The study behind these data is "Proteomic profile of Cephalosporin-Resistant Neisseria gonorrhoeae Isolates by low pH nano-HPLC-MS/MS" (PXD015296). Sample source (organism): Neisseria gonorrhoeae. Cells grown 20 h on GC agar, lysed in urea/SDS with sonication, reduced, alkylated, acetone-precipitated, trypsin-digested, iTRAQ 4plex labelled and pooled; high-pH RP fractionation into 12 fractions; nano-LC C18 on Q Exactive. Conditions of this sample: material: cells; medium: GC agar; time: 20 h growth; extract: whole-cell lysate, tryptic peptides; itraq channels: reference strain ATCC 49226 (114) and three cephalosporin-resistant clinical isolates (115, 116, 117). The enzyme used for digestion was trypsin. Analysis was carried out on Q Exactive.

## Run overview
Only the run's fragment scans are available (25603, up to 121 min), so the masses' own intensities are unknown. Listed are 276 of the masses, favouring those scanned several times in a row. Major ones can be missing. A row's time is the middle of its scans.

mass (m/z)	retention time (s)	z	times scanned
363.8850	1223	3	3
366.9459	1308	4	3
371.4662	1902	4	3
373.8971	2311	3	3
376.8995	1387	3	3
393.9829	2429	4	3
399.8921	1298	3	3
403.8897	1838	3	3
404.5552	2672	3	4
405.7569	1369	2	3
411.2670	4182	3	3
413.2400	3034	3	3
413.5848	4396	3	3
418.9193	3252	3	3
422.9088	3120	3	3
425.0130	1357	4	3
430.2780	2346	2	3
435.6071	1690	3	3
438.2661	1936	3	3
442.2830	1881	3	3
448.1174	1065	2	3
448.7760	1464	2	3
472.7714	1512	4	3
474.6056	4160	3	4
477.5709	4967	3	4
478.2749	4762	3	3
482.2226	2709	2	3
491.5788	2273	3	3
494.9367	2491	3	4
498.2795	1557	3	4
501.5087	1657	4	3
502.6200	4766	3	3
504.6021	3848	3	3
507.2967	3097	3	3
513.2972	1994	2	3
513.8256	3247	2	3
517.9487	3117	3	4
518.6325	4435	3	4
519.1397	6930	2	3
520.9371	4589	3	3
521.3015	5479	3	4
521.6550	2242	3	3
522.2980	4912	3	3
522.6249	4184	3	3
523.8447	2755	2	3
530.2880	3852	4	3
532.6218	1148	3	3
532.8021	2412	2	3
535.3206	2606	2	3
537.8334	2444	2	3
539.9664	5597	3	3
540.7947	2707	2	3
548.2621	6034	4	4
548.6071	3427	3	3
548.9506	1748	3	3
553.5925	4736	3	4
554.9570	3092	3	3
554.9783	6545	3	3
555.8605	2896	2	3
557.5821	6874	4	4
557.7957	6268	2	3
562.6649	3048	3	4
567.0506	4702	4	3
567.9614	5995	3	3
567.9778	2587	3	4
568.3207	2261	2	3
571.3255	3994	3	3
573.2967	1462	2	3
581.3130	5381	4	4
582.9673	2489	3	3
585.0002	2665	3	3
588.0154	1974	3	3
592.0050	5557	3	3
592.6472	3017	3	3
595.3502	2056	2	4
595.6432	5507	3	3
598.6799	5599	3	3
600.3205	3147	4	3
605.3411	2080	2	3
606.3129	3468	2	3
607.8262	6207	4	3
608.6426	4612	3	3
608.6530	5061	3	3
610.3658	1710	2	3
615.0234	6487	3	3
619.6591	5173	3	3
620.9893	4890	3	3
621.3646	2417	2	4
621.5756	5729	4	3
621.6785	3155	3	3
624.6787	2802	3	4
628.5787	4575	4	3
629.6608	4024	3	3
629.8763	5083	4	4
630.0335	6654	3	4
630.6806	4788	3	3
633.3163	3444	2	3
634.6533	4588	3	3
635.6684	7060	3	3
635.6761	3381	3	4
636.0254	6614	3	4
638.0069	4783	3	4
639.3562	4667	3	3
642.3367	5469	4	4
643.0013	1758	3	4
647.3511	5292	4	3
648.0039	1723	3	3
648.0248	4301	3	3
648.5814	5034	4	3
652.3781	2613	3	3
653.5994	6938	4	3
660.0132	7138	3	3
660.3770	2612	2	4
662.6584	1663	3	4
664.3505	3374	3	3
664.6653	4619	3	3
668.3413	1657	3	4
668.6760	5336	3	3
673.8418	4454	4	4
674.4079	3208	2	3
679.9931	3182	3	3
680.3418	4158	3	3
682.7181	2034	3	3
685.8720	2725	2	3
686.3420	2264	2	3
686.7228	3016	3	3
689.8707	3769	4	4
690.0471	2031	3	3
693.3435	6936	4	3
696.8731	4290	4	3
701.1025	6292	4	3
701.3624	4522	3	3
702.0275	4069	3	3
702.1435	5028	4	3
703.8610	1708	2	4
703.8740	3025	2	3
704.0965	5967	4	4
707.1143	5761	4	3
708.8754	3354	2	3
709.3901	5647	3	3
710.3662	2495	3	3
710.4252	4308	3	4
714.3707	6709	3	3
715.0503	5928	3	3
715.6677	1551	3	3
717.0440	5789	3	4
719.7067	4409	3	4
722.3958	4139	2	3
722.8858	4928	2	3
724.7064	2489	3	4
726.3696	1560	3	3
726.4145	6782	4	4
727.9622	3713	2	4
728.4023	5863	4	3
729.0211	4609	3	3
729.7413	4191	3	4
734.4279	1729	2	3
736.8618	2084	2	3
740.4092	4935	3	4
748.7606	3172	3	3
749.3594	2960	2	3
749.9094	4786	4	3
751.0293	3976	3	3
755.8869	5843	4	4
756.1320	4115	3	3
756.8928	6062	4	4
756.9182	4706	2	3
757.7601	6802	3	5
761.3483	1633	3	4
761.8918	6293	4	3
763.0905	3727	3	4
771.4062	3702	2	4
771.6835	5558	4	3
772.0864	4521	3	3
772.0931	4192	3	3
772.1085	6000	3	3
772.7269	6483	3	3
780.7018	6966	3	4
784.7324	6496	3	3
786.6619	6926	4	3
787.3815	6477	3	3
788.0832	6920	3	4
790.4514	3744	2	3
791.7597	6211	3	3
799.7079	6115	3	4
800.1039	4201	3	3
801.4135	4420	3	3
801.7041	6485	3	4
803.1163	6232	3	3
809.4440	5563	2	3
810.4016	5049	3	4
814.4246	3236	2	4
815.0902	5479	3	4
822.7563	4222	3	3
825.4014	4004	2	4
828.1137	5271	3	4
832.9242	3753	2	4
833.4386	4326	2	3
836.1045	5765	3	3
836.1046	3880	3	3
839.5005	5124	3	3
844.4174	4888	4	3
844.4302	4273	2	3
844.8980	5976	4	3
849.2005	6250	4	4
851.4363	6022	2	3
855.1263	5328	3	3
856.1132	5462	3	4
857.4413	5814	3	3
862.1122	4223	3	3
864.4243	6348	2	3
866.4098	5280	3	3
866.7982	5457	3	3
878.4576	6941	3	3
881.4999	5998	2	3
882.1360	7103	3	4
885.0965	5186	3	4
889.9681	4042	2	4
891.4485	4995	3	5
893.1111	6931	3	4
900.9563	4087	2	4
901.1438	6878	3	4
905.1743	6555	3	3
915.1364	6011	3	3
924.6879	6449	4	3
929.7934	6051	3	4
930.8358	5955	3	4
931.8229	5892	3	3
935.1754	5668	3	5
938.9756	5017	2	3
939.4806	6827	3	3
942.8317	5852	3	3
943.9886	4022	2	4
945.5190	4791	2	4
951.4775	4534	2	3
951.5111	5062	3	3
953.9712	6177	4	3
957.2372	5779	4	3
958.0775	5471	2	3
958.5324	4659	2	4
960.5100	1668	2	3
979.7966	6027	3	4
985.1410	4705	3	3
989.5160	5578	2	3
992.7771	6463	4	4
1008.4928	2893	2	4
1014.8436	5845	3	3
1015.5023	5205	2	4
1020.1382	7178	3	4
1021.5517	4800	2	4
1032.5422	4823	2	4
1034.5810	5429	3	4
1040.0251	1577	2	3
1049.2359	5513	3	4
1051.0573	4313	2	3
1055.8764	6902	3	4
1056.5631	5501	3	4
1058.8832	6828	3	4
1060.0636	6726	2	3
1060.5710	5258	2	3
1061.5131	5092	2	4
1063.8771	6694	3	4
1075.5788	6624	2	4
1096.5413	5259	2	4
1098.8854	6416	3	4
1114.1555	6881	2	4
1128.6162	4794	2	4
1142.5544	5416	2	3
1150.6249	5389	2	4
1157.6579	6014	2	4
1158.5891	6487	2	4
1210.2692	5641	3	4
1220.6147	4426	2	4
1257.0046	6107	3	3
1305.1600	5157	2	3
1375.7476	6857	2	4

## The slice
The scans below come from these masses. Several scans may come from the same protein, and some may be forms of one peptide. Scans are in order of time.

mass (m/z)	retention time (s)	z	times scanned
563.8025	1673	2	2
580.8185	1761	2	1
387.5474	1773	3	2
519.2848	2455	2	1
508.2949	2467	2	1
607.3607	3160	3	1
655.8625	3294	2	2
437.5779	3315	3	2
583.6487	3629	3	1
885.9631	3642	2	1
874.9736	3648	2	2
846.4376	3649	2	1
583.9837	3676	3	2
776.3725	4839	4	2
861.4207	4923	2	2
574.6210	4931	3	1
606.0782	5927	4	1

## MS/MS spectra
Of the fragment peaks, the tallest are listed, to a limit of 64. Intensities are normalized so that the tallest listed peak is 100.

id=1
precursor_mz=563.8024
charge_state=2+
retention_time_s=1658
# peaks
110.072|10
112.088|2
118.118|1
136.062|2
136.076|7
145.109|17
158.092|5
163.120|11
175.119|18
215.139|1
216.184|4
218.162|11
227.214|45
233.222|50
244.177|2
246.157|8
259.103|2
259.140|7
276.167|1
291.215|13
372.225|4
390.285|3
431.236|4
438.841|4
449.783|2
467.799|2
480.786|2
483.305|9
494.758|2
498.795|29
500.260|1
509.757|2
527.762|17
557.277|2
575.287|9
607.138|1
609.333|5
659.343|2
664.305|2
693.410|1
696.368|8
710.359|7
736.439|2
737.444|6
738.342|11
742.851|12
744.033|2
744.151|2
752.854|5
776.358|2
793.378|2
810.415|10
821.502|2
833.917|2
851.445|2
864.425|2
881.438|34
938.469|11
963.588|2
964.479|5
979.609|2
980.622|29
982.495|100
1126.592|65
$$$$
Top hit: [iTRAQ4plex]-TANSGYLTR
Estimated confidence: very high, 99%
Next best: none
From: DNA-directed RNA polymerase subunit beta' (rpoC, Q5F5R6)
Marked peaks:
- imm(R-NH3), 112.088
- imm(Y), 136.076
- tag ion, 145.109
- y1-NH3+, 158.092
- y1+, 175.119
- a1+, 218.162
- b1+, 246.157
- int(NSG), 259.103
- y2-NH3+, 259.140
- y2+, 276.167
- y3-NH3+, 372.225
- b3+, 431.236
- b4-H2O+, 500.260
- b5-H2O+, 557.277
- b5+, 575.287
- y5+, 609.333
- y6+, 696.368
- a6+, 710.359
- b6+, 738.342
- y7-NH3+, 793.378
- y7+, 810.415
- b7+, 851.445
- y8-NH3+, 864.425
- y8+, 881.438
- parent+, 1126.592

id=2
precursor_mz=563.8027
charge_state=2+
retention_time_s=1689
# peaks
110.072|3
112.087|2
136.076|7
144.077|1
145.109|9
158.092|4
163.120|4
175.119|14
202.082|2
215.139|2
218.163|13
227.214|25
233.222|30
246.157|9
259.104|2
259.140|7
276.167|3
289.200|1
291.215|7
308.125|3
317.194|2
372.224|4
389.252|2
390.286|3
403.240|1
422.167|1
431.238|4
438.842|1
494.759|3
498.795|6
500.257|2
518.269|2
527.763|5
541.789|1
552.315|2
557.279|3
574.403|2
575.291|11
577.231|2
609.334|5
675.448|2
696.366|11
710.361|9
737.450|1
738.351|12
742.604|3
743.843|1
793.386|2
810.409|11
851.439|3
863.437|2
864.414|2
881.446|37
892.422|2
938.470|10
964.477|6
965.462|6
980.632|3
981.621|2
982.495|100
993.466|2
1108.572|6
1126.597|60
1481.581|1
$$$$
The same precursor as scan 1. Recurring here: that scan's b6+, b7+, y1+, y2+, y5+, y6+, y7+ and y8+.
Top hit: [iTRAQ4plex]-TANSGYLTR
Estimated confidence: very high, 99%
Next best: none
From: DNA-directed RNA polymerase subunit beta' (rpoC, Q5F5R6)
Marked peaks:
- imm(R-NH3), 112.087
- imm(Y), 136.076
- tag ion, 145.109
- y1-NH3+, 158.092
- y1+, 175.119
- a1+, 218.163
- b1+, 246.157
- int(NSG), 259.104
- y2-NH3+, 259.140
- y2+, 276.167
- a2+, 289.200
- int(SGY), 308.125
- b2+, 317.194
- y3-NH3+, 372.224
- y3+, 389.252
- a3+, 403.240
- int(NSGY), 422.167
- b3+, 431.238
- b4-H2O+, 500.257
- b4+, 518.269
- y4+, 552.315
- b5-H2O+, 557.279
- b5+, 575.291
- y5+, 609.334
- y6+, 696.366
- a6+, 710.361
- b6+, 738.351
- y7-NH3+, 793.386
- y7+, 810.409
- b7+, 851.439
- y8-H2O+, 863.437
- y8-NH3+, 864.414
- y8+, 881.446
- parent+, 1126.597

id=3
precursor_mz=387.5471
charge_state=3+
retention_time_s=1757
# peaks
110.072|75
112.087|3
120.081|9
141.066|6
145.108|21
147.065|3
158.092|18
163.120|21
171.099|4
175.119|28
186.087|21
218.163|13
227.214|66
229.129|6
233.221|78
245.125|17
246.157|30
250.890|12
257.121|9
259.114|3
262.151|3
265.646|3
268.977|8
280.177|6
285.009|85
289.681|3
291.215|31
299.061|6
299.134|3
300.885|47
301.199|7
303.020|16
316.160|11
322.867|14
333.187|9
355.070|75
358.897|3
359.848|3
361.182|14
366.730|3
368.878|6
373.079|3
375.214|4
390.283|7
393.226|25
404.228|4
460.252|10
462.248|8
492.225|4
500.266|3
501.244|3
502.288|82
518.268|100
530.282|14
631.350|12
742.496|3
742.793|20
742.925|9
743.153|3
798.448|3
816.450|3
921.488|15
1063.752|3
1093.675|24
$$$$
Top hit: [iTRAQ4plex]-TFHIGGAASR
Estimated confidence: very high, 99%
Next best: none
From: DNA-directed RNA polymerase subunit beta' (rpoC, Q5F5R6)
Marked peaks:
- imm(H), 110.072
- imm(R-NH3), 112.087
- imm(F), 120.081
- tag ion, 145.108
- y1-NH3+, 158.092
- y1+, 175.119
- int(GGA), 186.087
- a1+, 218.163
- y2-NH3+, 245.125
- b1+, 246.157
- y2+, 262.151
- b3++, 265.646
- y3-NH3+, 316.160
- y3+, 333.187
- b2-H2O+, 375.214
- b2+, 393.226
- y4+, 404.228
- y6-NH3+, 501.244
- a3+, 502.288
- y6+, 518.268
- b3+, 530.282
- y7+, 631.350

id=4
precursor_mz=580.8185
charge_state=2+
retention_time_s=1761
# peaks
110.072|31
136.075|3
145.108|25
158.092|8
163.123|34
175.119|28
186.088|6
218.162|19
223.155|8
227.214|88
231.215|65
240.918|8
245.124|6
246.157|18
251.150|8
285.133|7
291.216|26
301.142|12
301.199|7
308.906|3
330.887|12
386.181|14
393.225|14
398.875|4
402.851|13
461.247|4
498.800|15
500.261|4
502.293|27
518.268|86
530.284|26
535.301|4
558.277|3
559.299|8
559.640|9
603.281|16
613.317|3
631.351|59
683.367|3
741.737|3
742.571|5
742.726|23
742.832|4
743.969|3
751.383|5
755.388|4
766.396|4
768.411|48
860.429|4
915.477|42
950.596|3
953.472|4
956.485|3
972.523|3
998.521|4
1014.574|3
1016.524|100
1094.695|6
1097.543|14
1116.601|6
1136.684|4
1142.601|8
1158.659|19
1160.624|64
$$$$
The same neutral mass as scan 3, in a different charge state and at about the same time. Recurring here: scan 3's b1+, b2+, b3+, y1+, y6+ and y7+.
Top hit: [iTRAQ4plex]-TFHIGGAASR
Estimated confidence: very high, 99%
Next best: none
From: DNA-directed RNA polymerase subunit beta' (rpoC, Q5F5R6)
Marked peaks:
- imm(H), 110.072
- tag ion, 145.108
- y1-NH3+, 158.092
- y1+, 175.119
- int(GGA), 186.088
- a1+, 218.162
- y2-NH3+, 245.124
- b1+, 246.157
- b2+, 393.225
- y5+, 461.247
- y6-H2O+, 500.261
- a3+, 502.293
- y6+, 518.268
- b3+, 530.284
- y7+, 631.351
- y8-NH3+, 751.383
- y8+, 768.411
- y9+, 915.477
- parent+, 1160.624

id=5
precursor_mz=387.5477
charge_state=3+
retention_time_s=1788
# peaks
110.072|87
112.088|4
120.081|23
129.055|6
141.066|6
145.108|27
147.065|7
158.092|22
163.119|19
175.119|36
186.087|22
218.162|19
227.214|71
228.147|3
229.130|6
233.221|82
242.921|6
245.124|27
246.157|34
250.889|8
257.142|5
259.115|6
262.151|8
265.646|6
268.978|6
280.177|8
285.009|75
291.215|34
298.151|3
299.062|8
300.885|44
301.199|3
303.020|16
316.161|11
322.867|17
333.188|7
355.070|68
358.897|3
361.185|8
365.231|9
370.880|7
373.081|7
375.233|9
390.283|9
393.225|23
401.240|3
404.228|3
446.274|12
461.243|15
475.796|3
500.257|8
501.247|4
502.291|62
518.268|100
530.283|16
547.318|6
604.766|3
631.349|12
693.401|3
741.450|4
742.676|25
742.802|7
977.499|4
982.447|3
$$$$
Same neutral mass as scan 4, in a different charge state and at about the same time. Shared peaks include scan 4's b1+, b2+, b3+, y1+, y5+, y6+ and y7+.
Top hit: [iTRAQ4plex]-TFHIGGAASR
Estimated confidence: very high, 99%
Next best: none
From: DNA-directed RNA polymerase subunit beta' (rpoC, Q5F5R6)
Marked peaks:
- imm(H), 110.072
- imm(R-NH3), 112.088
- imm(F), 120.081
- tag ion, 145.108
- y1-NH3+, 158.092
- y1+, 175.119
- int(GGA), 186.087
- a1+, 218.162
- y2-NH3+, 245.124
- b1+, 246.157
- y2+, 262.151
- b3++, 265.646
- y3-NH3+, 316.161
- y3+, 333.188
- a2+, 365.231
- b2+, 393.225
- y4+, 404.228
- y5+, 461.243
- y6-H2O+, 500.257
- a3+, 502.291
- y6+, 518.268
- b3+, 530.283
- y7+, 631.349

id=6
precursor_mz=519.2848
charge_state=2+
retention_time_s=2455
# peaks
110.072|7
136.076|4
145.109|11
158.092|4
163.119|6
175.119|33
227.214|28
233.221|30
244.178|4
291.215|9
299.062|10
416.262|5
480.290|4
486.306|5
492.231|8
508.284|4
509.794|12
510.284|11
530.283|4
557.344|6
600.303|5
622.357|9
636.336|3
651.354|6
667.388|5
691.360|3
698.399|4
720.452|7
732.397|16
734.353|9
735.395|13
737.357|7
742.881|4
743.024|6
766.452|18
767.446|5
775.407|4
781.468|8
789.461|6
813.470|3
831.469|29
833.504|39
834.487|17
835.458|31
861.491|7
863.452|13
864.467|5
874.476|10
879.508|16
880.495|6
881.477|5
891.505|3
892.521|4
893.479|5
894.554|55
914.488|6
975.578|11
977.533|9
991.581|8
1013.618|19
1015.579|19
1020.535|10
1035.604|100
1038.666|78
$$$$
Top hit: unidentified

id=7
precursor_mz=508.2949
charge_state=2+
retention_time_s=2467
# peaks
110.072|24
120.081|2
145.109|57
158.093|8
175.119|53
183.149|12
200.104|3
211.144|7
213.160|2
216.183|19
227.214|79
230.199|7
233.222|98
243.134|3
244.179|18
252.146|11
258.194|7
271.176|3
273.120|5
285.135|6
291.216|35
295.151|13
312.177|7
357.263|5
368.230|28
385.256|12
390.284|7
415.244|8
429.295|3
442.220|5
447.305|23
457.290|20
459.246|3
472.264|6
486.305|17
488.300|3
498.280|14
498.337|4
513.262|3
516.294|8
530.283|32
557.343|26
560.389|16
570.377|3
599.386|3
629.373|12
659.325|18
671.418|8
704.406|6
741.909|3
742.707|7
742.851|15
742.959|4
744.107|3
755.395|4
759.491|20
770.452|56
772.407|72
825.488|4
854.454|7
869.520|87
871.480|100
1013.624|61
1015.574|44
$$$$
Top hit: [iTRAQ4plex]-VLEAFHR
Estimated confidence: very high, 99%
Next best: none
From: DNA-directed RNA polymerase subunit beta' (rpoC, Q5F5R6)
Marked peaks:
- imm(H), 110.072
- imm(F), 120.081
- tag ion, 145.109
- y1-NH3+, 158.093
- y1+, 175.119
- a1+, 216.183
- b1+, 244.179
- y2-NH3+, 295.151
- y2+, 312.177
- b2+, 357.263
- y3-NH3+, 442.220
- y3+, 459.246
- b3+, 486.305
- y4-NH3+, 513.262
- y4+, 530.283
- b4+, 557.343
- y5+, 659.325
- b5+, 704.406
- y6+, 772.407
- parent+, 1015.574
Another precursor seems to contribute: [iTRAQ4plex]-VGNTLPIR, charge 2, m/z 507.32; its peaks: y3+ 385.256, b3+ 415.244, y4+ 498.337, y5+ 599.386, b5+ 629.373, y7+ 770.452

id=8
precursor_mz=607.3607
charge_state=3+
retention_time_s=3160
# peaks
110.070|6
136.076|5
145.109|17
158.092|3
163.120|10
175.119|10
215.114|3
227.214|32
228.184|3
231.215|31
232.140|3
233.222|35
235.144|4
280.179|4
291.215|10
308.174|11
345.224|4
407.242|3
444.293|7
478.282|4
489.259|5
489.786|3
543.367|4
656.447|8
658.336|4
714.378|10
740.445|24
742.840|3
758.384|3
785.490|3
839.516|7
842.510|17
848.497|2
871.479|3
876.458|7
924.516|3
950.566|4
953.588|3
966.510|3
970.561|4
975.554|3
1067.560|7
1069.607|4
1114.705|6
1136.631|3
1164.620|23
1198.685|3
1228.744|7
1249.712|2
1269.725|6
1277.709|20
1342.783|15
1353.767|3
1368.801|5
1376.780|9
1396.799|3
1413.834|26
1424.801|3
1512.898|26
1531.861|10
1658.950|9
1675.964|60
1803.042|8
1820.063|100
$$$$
Top hit: [iTRAQ4plex]-YVANNK[iTRAQ4plex]GELVVIGR
Estimated confidence: very high, 99%
Next best: none
From: DNA-directed RNA polymerase subunit beta' (rpoC, Q5F5R6)
Marked peaks:
- imm(Y), 136.076
- tag ion, 145.109
- y1-NH3+, 158.092
- y1+, 175.119
- y2-NH3+, 215.114
- y2+, 232.140
- a1+, 280.179
- b1+, 308.174
- y3+, 345.224
- b2+, 407.242
- y4+, 444.293
- b3+, 478.282
- b6++, 489.786
- y5+, 543.367
- y6+, 656.447
- y7+, 785.490
- y8+, 842.510
- y9+, 1114.705
- a8+, 1136.631
- b8+, 1164.620
- y10+, 1228.744
- a9+, 1249.712
- b9+, 1277.709
- y11+, 1342.783
- b10+, 1376.780
- y12-NH3+, 1396.799
- y12+, 1413.834
- y13+, 1512.898
- parent+, 1820.063

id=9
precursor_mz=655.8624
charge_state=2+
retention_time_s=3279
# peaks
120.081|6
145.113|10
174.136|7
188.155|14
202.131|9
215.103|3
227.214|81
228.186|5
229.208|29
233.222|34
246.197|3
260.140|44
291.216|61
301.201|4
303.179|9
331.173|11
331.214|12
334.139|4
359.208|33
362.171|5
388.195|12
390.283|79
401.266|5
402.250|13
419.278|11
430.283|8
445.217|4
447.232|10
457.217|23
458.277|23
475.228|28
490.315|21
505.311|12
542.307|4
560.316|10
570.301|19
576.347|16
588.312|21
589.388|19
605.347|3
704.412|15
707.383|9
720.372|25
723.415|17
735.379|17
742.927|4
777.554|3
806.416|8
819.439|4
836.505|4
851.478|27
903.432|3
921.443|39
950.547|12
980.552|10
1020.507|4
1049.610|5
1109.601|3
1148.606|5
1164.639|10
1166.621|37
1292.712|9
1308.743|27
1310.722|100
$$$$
Top hit: [iTRAQ4plex]-GEGSLFADVK[iTRAQ4plex]
Estimated confidence: very high, 99%
Next best: none
From: DNA-directed RNA polymerase subunit beta' (rpoC, Q5F5R6)
Marked peaks:
- imm(F), 120.081
- a1+, 174.136
- b1+, 202.131
- y1+, 291.216
- a2+, 303.179
- b2+, 331.173
- int(FAD), 334.139
- b3+, 388.195
- y2+, 390.283
- a4+, 447.232
- b4-H2O+, 457.217
- b4+, 475.228
- y3+, 505.311
- a5+, 560.316
- b5-H2O+, 570.301
- y4+, 576.347
- b5+, 588.312
- a6+, 707.383
- y5+, 723.415
- b6+, 735.379
- b7+, 806.416
- y6+, 836.505
- b8-H2O+, 903.432
- b8+, 921.443
- y8+, 980.552
- b9+, 1020.507
- y9+, 1109.601
- parent+, 1310.722

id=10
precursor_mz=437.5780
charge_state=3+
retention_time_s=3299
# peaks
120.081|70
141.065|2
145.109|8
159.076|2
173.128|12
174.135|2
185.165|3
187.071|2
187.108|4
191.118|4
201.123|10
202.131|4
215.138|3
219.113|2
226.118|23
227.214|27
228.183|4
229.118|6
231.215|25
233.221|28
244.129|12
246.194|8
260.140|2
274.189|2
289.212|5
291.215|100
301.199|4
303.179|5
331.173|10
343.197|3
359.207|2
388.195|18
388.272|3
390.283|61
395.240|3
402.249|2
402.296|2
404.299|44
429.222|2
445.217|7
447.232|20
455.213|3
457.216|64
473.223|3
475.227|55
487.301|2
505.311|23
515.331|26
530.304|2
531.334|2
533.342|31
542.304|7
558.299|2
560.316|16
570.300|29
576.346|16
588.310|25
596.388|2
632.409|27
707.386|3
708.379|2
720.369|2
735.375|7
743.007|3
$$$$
Same neutral mass as scan 9, in a different charge state and at about the same time. The peaks in common include that scan's b3+, b4+, b5+, b6+, y1+, y2+, y3+ and y4+.
Top hit: [iTRAQ4plex]-GEGSLFADVK[iTRAQ4plex]
Estimated confidence: very high, 99%
Next best: none
From: DNA-directed RNA polymerase subunit beta' (rpoC, Q5F5R6)
Marked peaks:
- imm(F), 120.081
- tag ion, 145.109
- int(EG-CO), 159.076
- int(SL-CO), 173.128
- a1+, 174.135
- int(EG), 187.071
- int(FA-CO), 191.118
- int(SL), 201.123
- b1+, 202.131
- int(FA), 219.113
- y1-NH3+, 274.189
- y1+, 291.215
- a2+, 303.179
- b2+, 331.173
- b3+, 388.195
- y2+, 390.283
- a4+, 447.232
- b4-H2O+, 457.216
- b4+, 475.227
- y3-H2O+, 487.301
- y3+, 505.311
- a5+, 560.316
- b5-H2O+, 570.300
- y4+, 576.346
- b5+, 588.310
- a6+, 707.386
- b6+, 735.375

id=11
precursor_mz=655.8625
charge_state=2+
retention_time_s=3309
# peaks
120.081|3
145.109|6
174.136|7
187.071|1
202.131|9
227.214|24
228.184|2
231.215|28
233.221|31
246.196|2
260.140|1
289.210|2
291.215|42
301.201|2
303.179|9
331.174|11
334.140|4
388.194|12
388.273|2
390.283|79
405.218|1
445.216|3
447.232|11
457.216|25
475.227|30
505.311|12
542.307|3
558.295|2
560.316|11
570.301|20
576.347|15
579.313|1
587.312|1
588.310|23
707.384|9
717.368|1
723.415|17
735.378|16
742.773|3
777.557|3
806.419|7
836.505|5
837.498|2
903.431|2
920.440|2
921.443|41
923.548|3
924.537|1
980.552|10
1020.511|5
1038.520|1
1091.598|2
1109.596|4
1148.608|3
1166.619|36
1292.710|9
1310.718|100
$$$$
Same precursor as scan 9. Recurring here: scan 9's y1+, y2+, y3+, y4+, y5+, y6+, y8+ and y9+.
Top hit: [iTRAQ4plex]-GEGSLFADVK[iTRAQ4plex]
Estimated confidence: very high, 99%
Next best: none
From: DNA-directed RNA polymerase subunit beta' (rpoC, Q5F5R6)
Marked peaks:
- imm(F), 120.081
- tag ion, 145.109
- a1+, 174.136
- int(EG), 187.071
- b1+, 202.131
- y1+, 291.215
- a2+, 303.179
- b2+, 331.174
- int(FAD), 334.140
- b3+, 388.194
- y2+, 390.283
- a4+, 447.232
- b4-H2O+, 457.216
- b4+, 475.227
- y3+, 505.311
- a5+, 560.316
- b5-H2O+, 570.301
- y4+, 576.347
- b5+, 588.310
- a6+, 707.384
- b6-H2O+, 717.368
- y5+, 723.415
- b6+, 735.378
- b7+, 806.419
- y6+, 836.505
- b8-H2O+, 903.431
- b8+, 921.443
- y8+, 980.552
- b9+, 1020.511
- y9+, 1109.596
- parent+, 1310.718

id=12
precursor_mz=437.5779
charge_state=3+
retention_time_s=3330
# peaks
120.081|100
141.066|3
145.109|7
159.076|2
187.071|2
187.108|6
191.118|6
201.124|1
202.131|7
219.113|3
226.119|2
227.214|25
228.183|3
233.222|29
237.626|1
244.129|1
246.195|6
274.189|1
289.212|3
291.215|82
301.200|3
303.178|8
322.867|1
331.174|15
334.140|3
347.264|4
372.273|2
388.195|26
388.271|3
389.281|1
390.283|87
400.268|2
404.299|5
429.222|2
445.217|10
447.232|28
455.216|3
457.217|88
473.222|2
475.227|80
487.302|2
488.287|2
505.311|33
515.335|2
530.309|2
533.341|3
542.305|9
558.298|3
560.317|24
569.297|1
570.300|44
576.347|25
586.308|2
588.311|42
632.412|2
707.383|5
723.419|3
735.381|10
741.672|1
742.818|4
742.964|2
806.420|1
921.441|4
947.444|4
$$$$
The same precursor as scan 10. Shared peaks include scan 10's b3+, b4+, b5+, b6+, y1+, y2+, y3+ and y4+.
Top hit: [iTRAQ4plex]-GEGSLFADVK[iTRAQ4plex]
Estimated confidence: very high, 99%
Next best: none
From: DNA-directed RNA polymerase subunit beta' (rpoC, Q5F5R6)
Marked peaks:
- imm(F), 120.081
- tag ion, 145.109
- int(EG-CO), 159.076
- int(EG), 187.071
- int(FA-CO), 191.118
- int(SL), 201.124
- b1+, 202.131
- int(FA), 219.113
- y1-NH3+, 274.189
- y1+, 291.215
- a2+, 303.178
- b2+, 331.174
- int(FAD), 334.140
- y2-H2O+, 372.273
- b3+, 388.195
- y2+, 390.283
- a4+, 447.232
- b4-H2O+, 457.217
- b4+, 475.227
- y3-H2O+, 487.302
- y3-NH3+, 488.287
- y3+, 505.311
- a5+, 560.317
- b5-H2O+, 570.300
- y4+, 576.347
- b5+, 588.311
- a6+, 707.383
- y5+, 723.419
- b6+, 735.381
- b7+, 806.420
- b8+, 921.441

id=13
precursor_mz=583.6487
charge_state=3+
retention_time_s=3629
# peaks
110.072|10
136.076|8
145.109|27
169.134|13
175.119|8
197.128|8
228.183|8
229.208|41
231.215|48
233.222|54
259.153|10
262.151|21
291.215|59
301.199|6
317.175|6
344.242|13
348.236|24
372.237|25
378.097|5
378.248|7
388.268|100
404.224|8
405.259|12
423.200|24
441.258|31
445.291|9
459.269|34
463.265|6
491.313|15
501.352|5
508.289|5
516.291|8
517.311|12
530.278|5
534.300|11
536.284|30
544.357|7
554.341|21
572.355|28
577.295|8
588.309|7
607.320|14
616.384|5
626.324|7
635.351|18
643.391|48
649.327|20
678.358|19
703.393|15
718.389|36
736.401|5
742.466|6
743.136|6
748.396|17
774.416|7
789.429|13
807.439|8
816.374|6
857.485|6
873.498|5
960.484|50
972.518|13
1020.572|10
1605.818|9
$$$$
Top hit: [iTRAQ4plex]-GGISIAVDDM[Oxidation]EIPK[iTRAQ4plex]
Estimated confidence: very high, 99%
Next best: none
From: DNA-directed RNA polymerase subunit beta' (rpoC, Q5F5R6)
Marked peaks:
- tag ion, 145.109
- b2+, 259.153
- y1+, 291.215
- a3+, 344.242
- b3+, 372.237
- int(DDM[Oxidation]), 378.097
- y2+, 388.268
- b4-H2O+, 441.258
- b4+, 459.269
- y3+, 501.352
- a5+, 544.357
- b5-H2O+, 554.341
- b5+, 572.355
- b6+, 643.391
- b7+, 742.466
- y13++, 774.416
- b8+, 857.485
- b9+, 972.518
Another precursor seems to contribute: [iTRAQ4plex]-YDLVTAPVVDENK[iTRAQ4plex], charge 3, m/z 584.32; its peaks: y2+ 405.259, b2+ 423.200, y3+ 534.300, b3+ 536.284, b4+ 635.351, y4+ 649.327, b5+ 736.401, y5+ 748.396, b6+ 807.439

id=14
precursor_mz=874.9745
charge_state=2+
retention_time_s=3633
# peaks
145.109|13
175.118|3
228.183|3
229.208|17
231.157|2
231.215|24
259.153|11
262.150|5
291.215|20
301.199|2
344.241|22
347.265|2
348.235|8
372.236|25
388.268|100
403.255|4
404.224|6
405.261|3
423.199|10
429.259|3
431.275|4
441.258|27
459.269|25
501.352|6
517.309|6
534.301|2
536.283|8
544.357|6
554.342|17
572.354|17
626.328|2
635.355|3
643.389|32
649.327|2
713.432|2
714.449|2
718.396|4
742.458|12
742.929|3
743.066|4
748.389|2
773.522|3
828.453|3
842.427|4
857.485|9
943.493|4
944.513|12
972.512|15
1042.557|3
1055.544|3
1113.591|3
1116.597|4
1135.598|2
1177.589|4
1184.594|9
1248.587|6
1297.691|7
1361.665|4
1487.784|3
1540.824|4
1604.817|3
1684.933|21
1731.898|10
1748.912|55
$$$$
The same neutral mass as scan 13, at another charge and at about the same time. The peaks in common include scan 13's b5+, b6+, b7+, b8+, b9+, y1+, y2+ and y3+.
Top hit: [iTRAQ4plex]-GGISIAVDDM[Oxidation]EIPK[iTRAQ4plex]
Estimated confidence: very high, 99%
Next best: none
From: DNA-directed RNA polymerase subunit beta' (rpoC, Q5F5R6)
Marked peaks:
- tag ion, 145.109
- a2+, 231.157
- b2+, 259.153
- y1+, 291.215
- a3+, 344.241
- b3+, 372.236
- y2+, 388.268
- a4+, 431.275
- b4-H2O+, 441.258
- b4+, 459.269
- y3+, 501.352
- a5+, 544.357
- b5-H2O+, 554.342
- b5+, 572.354
- b6+, 643.389
- y5-CH4SO+, 713.432
- b7+, 742.458
- y6-CH4SO+, 828.453
- b8+, 857.485
- a9+, 944.513
- b9+, 972.512
- y8-CH4SO+, 1042.557
- b10-CH4SO+, 1055.544
- y9-CH4SO+, 1113.591
- y9+, 1177.589
- b11-CH4SO+, 1184.594
- b11+, 1248.587
- b12+, 1361.665

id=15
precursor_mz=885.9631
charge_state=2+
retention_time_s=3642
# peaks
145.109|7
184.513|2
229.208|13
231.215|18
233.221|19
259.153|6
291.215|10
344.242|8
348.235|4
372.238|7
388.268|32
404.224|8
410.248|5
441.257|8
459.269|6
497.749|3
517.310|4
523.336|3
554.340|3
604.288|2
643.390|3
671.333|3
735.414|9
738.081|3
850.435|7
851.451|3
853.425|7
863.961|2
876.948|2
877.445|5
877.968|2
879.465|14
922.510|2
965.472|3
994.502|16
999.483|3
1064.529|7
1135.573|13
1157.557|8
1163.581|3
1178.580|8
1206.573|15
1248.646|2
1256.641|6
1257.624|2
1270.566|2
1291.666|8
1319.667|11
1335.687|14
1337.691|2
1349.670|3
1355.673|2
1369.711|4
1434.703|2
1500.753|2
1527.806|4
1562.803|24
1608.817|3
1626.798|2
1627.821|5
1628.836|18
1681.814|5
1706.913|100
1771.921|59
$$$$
Compared with scan 14, this peptide measures about 21.98 Da heavier. Recurring here: that scan's b2+, b3+, b4+, b6+, y1+ and y2+. Moved by the same mass: that scan's b8+ to 879.465, b9+ to 994.502, b11+ to 1270.566.
Top hit: [iTRAQ4plex]-GGISIAVDDM[Oxidation]EIPK[iTRAQ4plex] and a sodium ion in place of a proton (+21.982 Da), position not fixed by the fragments
Estimated confidence: high, 90%
Next best: none
From: DNA-directed RNA polymerase subunit beta' (rpoC, Q5F5R6)
Marked peaks:
- tag ion, 145.109
- b2+, 259.153
- y1+, 291.215
- a3+, 344.242
- b3+, 372.238
- y2+, 388.268
- b4-H2O+, 441.257
- b4+, 459.269
- b5-H2O+, 554.340
- b6+, 643.390
- parent-NH3++, 877.445
- b8+, 879.465
- y7-CH4SO+, 965.472
- b9+, 994.502
- y9-CH4SO+, 1135.573
- b11-CH4SO+, 1206.573
- b11+, 1270.566
- b12-CH4SO+, 1319.667
- y11-CH4SO+, 1335.687

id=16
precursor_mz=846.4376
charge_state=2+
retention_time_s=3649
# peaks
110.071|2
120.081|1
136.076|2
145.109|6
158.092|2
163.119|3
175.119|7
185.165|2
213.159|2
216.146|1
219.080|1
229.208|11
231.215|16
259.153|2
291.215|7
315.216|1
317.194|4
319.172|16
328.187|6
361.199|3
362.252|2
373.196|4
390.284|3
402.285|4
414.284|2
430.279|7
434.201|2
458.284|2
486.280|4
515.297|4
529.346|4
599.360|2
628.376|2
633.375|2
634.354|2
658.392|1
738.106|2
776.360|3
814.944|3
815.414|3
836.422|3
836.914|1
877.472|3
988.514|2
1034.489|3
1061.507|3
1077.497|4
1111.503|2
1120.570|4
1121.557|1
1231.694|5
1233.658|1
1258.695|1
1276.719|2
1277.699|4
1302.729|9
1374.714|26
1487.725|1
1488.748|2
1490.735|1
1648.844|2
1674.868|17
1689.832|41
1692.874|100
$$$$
Top hit: LVDMIDQSGVDEVK[iTRAQ4plex]
Estimated confidence: high, 90%
Next best: none
From: DNA-directed RNA polymerase subunit beta' (rpoC, Q5F5R6)
Marked peaks:
- tag ion, 145.109
- a2+, 185.165
- b2+, 213.159
- y1+, 291.215
- b3+, 328.187
- y2+, 390.284
- y4+, 634.354
- y7+, 877.472
- y8-NH3+, 988.514
- y9+, 1120.570
- y10+, 1233.658

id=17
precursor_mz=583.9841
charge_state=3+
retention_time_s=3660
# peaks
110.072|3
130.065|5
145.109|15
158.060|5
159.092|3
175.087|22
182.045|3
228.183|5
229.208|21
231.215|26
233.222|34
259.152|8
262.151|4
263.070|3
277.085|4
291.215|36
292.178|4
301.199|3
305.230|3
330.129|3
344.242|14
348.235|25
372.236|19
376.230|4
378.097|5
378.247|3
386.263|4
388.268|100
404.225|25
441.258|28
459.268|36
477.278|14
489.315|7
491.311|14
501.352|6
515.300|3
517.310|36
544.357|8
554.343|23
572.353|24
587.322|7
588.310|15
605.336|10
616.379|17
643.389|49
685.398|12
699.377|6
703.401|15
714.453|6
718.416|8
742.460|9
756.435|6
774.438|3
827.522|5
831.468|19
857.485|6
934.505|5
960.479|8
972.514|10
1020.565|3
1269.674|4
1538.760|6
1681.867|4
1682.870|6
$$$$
Top hit: [iTRAQ4plex]-GGISIAVDDM[Oxidation]EIPK[iTRAQ4plex] at M+1
Estimated confidence: very high, 99%
Next best: none
From: DNA-directed RNA polymerase subunit beta' (rpoC, Q5F5R6)
Marked peaks:
- tag ion, 145.109
- b2+, 259.152
- int(DM[Oxidation]), 263.070
- int(M[Oxidation]E), 277.085
- y1+, 291.215
- int(VDD), 330.129
- a3+, 344.242
- b3+, 372.236
- int(DDM[Oxidation]), 378.097
- y2+, 388.268
- b4-H2O+, 441.258
- b4+, 459.268
- y3+, 501.352
- a5+, 544.357
- b5-H2O+, 554.343
- b5+, 572.353
- b6+, 643.389
- b7+, 742.460
- b8+, 857.485
- b9+, 972.514

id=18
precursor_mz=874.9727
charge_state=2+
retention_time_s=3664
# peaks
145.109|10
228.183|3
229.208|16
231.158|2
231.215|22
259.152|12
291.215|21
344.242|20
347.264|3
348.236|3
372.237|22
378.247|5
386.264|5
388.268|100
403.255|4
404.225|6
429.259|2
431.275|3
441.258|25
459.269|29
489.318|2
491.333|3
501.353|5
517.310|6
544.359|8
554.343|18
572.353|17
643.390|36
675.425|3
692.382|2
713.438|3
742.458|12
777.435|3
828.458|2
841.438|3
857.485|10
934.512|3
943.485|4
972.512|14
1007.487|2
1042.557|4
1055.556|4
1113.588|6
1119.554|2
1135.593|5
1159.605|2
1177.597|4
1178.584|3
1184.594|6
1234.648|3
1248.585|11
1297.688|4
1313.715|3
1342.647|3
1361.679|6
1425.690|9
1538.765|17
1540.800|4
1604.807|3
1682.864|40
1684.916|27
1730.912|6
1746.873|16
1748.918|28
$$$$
Same precursor as scan 14. The peaks in common include scan 14's b8+, b9+, b11+, b12+, y1+, y2+, y3+ and y9+.
Top hit: [iTRAQ4plex]-GGISIAVDDM[Oxidation]EIPK[iTRAQ4plex]
Estimated confidence: very high, 99%
Next best: none
From: DNA-directed RNA polymerase subunit beta' (rpoC, Q5F5R6)
Marked peaks:
- tag ion, 145.109
- a2+, 231.158
- b2+, 259.152
- y1+, 291.215
- a3+, 344.242
- b3+, 372.237
- y2+, 388.268
- a4+, 431.275
- b4-H2O+, 441.258
- b4+, 459.269
- y3+, 501.353
- a5+, 544.359
- b5-H2O+, 554.343
- b5+, 572.353
- b6+, 643.390
- b7+, 742.458
- y5+, 777.435
- y6-CH4SO+, 828.458
- b8+, 857.485
- y7-CH4SO+, 943.485
- b9+, 972.512
- y7+, 1007.487
- y8-CH4SO+, 1042.557
- b10-CH4SO+, 1055.556
- y9-CH4SO+, 1113.588
- b10+, 1119.554
- y9+, 1177.597
- b11-CH4SO+, 1184.594
- b11+, 1248.585
- y11-CH4SO+, 1313.715
- b12+, 1361.679

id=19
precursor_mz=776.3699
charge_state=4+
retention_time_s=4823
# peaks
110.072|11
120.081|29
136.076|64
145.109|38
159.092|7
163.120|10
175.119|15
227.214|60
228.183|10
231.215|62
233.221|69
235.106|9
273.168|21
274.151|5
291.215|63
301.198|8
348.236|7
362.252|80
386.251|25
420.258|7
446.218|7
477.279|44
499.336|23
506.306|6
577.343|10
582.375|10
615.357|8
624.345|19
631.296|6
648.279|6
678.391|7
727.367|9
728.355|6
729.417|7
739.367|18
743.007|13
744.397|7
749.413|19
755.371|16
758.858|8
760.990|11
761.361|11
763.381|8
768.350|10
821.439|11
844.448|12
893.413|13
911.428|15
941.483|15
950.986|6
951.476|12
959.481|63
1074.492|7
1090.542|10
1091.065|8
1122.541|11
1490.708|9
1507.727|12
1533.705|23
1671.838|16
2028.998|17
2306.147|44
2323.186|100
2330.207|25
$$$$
Top hit: [iTRAQ4plex]-QLLTEDDYYNK[iTRAQ4plex]LDEYGDDFDAK[iTRAQ4plex]
Estimated confidence: high, 90%
Next best: none
From: DNA-directed RNA polymerase subunit beta' (rpoC, Q5F5R6)
Marked peaks:
- imm(F), 120.081
- imm(Y), 136.076
- tag ion, 145.109
- b1+, 273.168
- y1+, 291.215
- y2+, 362.252
- b2+, 386.251
- y3+, 477.279
- b3+, 499.336
- b4-H2O+, 582.375
- int(NK[iTRAQ4plex]LD), 615.357
- y4+, 624.345
- b5+, 729.417
- y5+, 739.367
- b6+, 844.448
- y7-H2O+, 893.413
- y7+, 911.428
- b7+, 959.481
- y8+, 1074.492
- b8+, 1122.541
- b11+, 1671.838
- b14+, 2028.998

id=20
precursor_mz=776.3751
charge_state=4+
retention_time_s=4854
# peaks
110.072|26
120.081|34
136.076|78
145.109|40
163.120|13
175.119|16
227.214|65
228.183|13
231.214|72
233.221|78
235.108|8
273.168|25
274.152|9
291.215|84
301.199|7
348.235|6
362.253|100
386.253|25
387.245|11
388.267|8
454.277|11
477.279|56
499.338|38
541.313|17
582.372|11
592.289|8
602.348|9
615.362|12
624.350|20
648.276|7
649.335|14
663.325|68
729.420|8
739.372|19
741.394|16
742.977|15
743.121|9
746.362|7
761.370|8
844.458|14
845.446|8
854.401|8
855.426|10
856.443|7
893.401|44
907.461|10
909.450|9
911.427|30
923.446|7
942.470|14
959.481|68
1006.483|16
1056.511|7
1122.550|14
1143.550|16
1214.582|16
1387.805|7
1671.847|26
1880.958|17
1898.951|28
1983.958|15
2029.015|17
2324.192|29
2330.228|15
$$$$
The same precursor as scan 19. Shared peaks include scan 19's b11+, b14+, y1+, y2+, y3+, y4+, y5+ and y7+.
Top hit: [iTRAQ4plex]-QLLTEDDYYNK[iTRAQ4plex]LDEYGDDFDAK[iTRAQ4plex]
Estimated confidence: very high, 99%
Next best: none
From: DNA-directed RNA polymerase subunit beta' (rpoC, Q5F5R6)
Marked peaks:
- imm(F), 120.081
- imm(Y), 136.076
- tag ion, 145.109
- b1+, 273.168
- y1+, 291.215
- y2+, 362.253
- b2+, 386.253
- int(NK[iTRAQ4plex]), 387.245
- y3+, 477.279
- b3+, 499.338
- b4-H2O+, 582.372
- int(NK[iTRAQ4plex]LD), 615.362
- y4+, 624.350
- b5+, 729.420
- y5+, 739.372
- b6+, 844.458
- y6+, 854.401
- y7-H2O+, 893.401
- y13++, 909.450
- y7+, 911.427
- b7-NH3+, 942.470
- b7+, 959.481
- b14-NH3++, 1006.483
- b8+, 1122.550
- b11+, 1671.847
- b14+, 2029.015

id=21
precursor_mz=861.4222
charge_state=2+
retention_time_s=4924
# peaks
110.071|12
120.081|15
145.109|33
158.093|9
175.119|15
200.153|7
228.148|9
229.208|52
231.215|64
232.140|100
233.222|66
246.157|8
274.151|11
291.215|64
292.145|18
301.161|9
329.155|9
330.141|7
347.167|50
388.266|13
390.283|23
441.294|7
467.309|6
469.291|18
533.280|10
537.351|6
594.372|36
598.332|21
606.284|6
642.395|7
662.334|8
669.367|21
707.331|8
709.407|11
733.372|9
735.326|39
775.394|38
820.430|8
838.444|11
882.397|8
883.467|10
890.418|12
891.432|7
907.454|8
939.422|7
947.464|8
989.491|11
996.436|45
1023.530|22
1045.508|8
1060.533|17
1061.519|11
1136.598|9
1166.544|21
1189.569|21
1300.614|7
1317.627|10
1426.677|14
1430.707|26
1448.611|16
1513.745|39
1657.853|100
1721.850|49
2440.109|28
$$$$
Top hit: [iTRAQ4plex]-M[Oxidation]LQEAVDSLLDN[Deamidated]GR
Estimated confidence: high, 90%
Next best: none
From: DNA-directed RNA polymerase subunit beta' (rpoC, Q5F5R6)
Marked peaks:
- tag ion, 145.109
- y1-NH3+, 158.093
- y1+, 175.119
- y2+, 232.140
- b1+, 292.145
- y3-H2O+, 329.155
- y3-NH3+, 330.141
- y3+, 347.167
- b3-CH4SO+, 469.291
- b3+, 533.280
- b4-CH4SO+, 598.332
- b4+, 662.334
- b5-CH4SO+, 669.367
- b5+, 733.372
- y7+, 775.394
- b7-CH4SO+, 883.467
- y8+, 890.418
- b7+, 947.464
- y9+, 989.491
- y10+, 1060.533
- y11+, 1189.569
- y12-NH3+, 1300.614
- y12+, 1317.627
- y13+, 1430.707
- parent+, 1721.850

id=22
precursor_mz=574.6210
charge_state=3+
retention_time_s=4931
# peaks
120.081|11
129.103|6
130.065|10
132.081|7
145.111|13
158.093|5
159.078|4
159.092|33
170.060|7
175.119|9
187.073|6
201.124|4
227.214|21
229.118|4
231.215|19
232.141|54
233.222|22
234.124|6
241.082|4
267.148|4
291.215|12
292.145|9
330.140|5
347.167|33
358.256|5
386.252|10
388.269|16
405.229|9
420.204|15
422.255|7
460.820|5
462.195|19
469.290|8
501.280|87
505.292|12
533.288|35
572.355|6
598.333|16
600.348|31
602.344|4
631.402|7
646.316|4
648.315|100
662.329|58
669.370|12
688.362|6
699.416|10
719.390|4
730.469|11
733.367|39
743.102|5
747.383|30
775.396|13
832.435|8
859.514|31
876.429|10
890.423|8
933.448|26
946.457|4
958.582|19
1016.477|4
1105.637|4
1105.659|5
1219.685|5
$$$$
The same neutral mass as scan 21, at another charge and at about the same time. Shared peaks include scan 21's b3+, b4+, b5+, y1+, y2+, y3+, y7+ and y8+.
Top hit: [iTRAQ4plex]-M[Oxidation]LQEAVDSLLDN[Deamidated]GR
Estimated confidence: very high, 99%
Next best: none
From: DNA-directed RNA polymerase subunit beta' (rpoC, Q5F5R6)
Marked peaks:
- tag ion, 145.111
- y1-NH3+, 158.093
- y1+, 175.119
- y2+, 232.141
- b1+, 292.145
- y3-NH3+, 330.140
- y3+, 347.167
- b2+, 405.229
- y4+, 462.195
- b3-CH4SO+, 469.290
- a3+, 505.292
- b3+, 533.288
- b4-CH4SO+, 598.333
- b4+, 662.329
- b5-CH4SO+, 669.370
- y6+, 688.362
- b5+, 733.367
- y7+, 775.396
- b6+, 832.435
- y8+, 890.423
- b8-H2O+, 1016.477

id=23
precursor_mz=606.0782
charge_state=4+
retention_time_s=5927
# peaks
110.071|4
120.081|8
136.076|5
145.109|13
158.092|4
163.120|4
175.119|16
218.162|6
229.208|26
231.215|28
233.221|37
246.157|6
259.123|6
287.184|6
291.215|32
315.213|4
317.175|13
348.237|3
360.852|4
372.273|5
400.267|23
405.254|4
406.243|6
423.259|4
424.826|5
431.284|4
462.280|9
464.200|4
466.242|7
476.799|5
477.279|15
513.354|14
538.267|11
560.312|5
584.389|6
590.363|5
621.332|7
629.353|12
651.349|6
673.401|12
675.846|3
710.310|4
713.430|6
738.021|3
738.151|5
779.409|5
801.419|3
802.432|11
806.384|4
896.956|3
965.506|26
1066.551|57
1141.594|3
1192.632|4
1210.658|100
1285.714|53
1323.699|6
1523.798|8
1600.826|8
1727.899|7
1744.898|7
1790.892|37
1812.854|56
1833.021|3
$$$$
Top hit: [iTRAQ4plex]-AALLAEANAEVK[iTRAQ4plex]EIEDQYR
Estimated confidence: high, 90%
Next best: none
From: DNA-directed RNA polymerase subunit beta' (rpoC, Q5F5R6)
Marked peaks:
- imm(Y), 136.076
- tag ion, 145.109
- y1-NH3+, 158.092
- y1+, 175.119
- b2+, 287.184
- a3+, 372.273
- b3+, 400.267
- y3+, 466.242
- b4+, 513.354
- b5+, 584.389
- y5+, 710.310
- b6+, 713.430
- y9+, 1323.699
- y11+, 1523.798
Another precursor seems to contribute: [iTRAQ4plex]-TYEIQASVR, charge 2, m/z 605.83; its peaks: b3+ 538.267, y5+ 560.312, b4+ 651.349, y6+ 673.401, b5+ 779.409, y8+ 965.506

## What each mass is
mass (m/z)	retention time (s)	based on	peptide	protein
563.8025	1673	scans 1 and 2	[iTRAQ4plex]-TANSGYLTR	rpoC
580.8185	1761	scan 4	[iTRAQ4plex]-TFHIGGAASR	rpoC
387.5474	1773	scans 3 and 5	[iTRAQ4plex]-TFHIGGAASR	rpoC
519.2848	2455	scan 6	unlabelled	-
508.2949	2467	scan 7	[iTRAQ4plex]-VLEAFHR	rpoC
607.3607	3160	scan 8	[iTRAQ4plex]-YVANNK[iTRAQ4plex]GELVVIGR	rpoC
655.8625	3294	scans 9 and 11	[iTRAQ4plex]-GEGSLFADVK[iTRAQ4plex]	rpoC
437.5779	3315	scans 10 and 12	[iTRAQ4plex]-GEGSLFADVK[iTRAQ4plex]	rpoC
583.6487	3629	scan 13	[iTRAQ4plex]-GGISIAVDDM[Oxidation]EIPK[iTRAQ4plex]	rpoC
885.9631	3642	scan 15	[iTRAQ4plex]-GGISIAVDDM[Oxidation]EIPK[iTRAQ4plex], carrying a sodium ion in place of a proton (+21.982 Da) at an undetermined site	rpoC
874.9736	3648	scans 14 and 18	[iTRAQ4plex]-GGISIAVDDM[Oxidation]EIPK[iTRAQ4plex]	rpoC
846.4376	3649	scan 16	LVDMIDQSGVDEVK[iTRAQ4plex]	rpoC
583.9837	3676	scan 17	[iTRAQ4plex]-GGISIAVDDM[Oxidation]EIPK[iTRAQ4plex] at M+1	rpoC
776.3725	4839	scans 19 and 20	[iTRAQ4plex]-QLLTEDDYYNK[iTRAQ4plex]LDEYGDDFDAK[iTRAQ4plex]	rpoC
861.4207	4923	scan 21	[iTRAQ4plex]-M[Oxidation]LQEAVDSLLDN[Deamidated]GR	rpoC
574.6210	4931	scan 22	[iTRAQ4plex]-M[Oxidation]LQEAVDSLLDN[Deamidated]GR	rpoC
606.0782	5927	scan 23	[iTRAQ4plex]-AALLAEANAEVK[iTRAQ4plex]EIEDQYR	rpoC

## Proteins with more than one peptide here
- Scans 1, 2, 3, 4, 5, 7, 8, 9, 10, 11, 12, 13, 14, 15, 16, 17, 18, 19, 20, 21, 22 and 23: 10 peptides of DNA-directed RNA polymerase subunit beta' (rpoC, Q5F5R6). These scans cover residues 160-181, 225-231, 300-313, 524-533, 637-650, 653-671, 792-800, 870-883, 936-945 and 968-981 of its 1391 residues.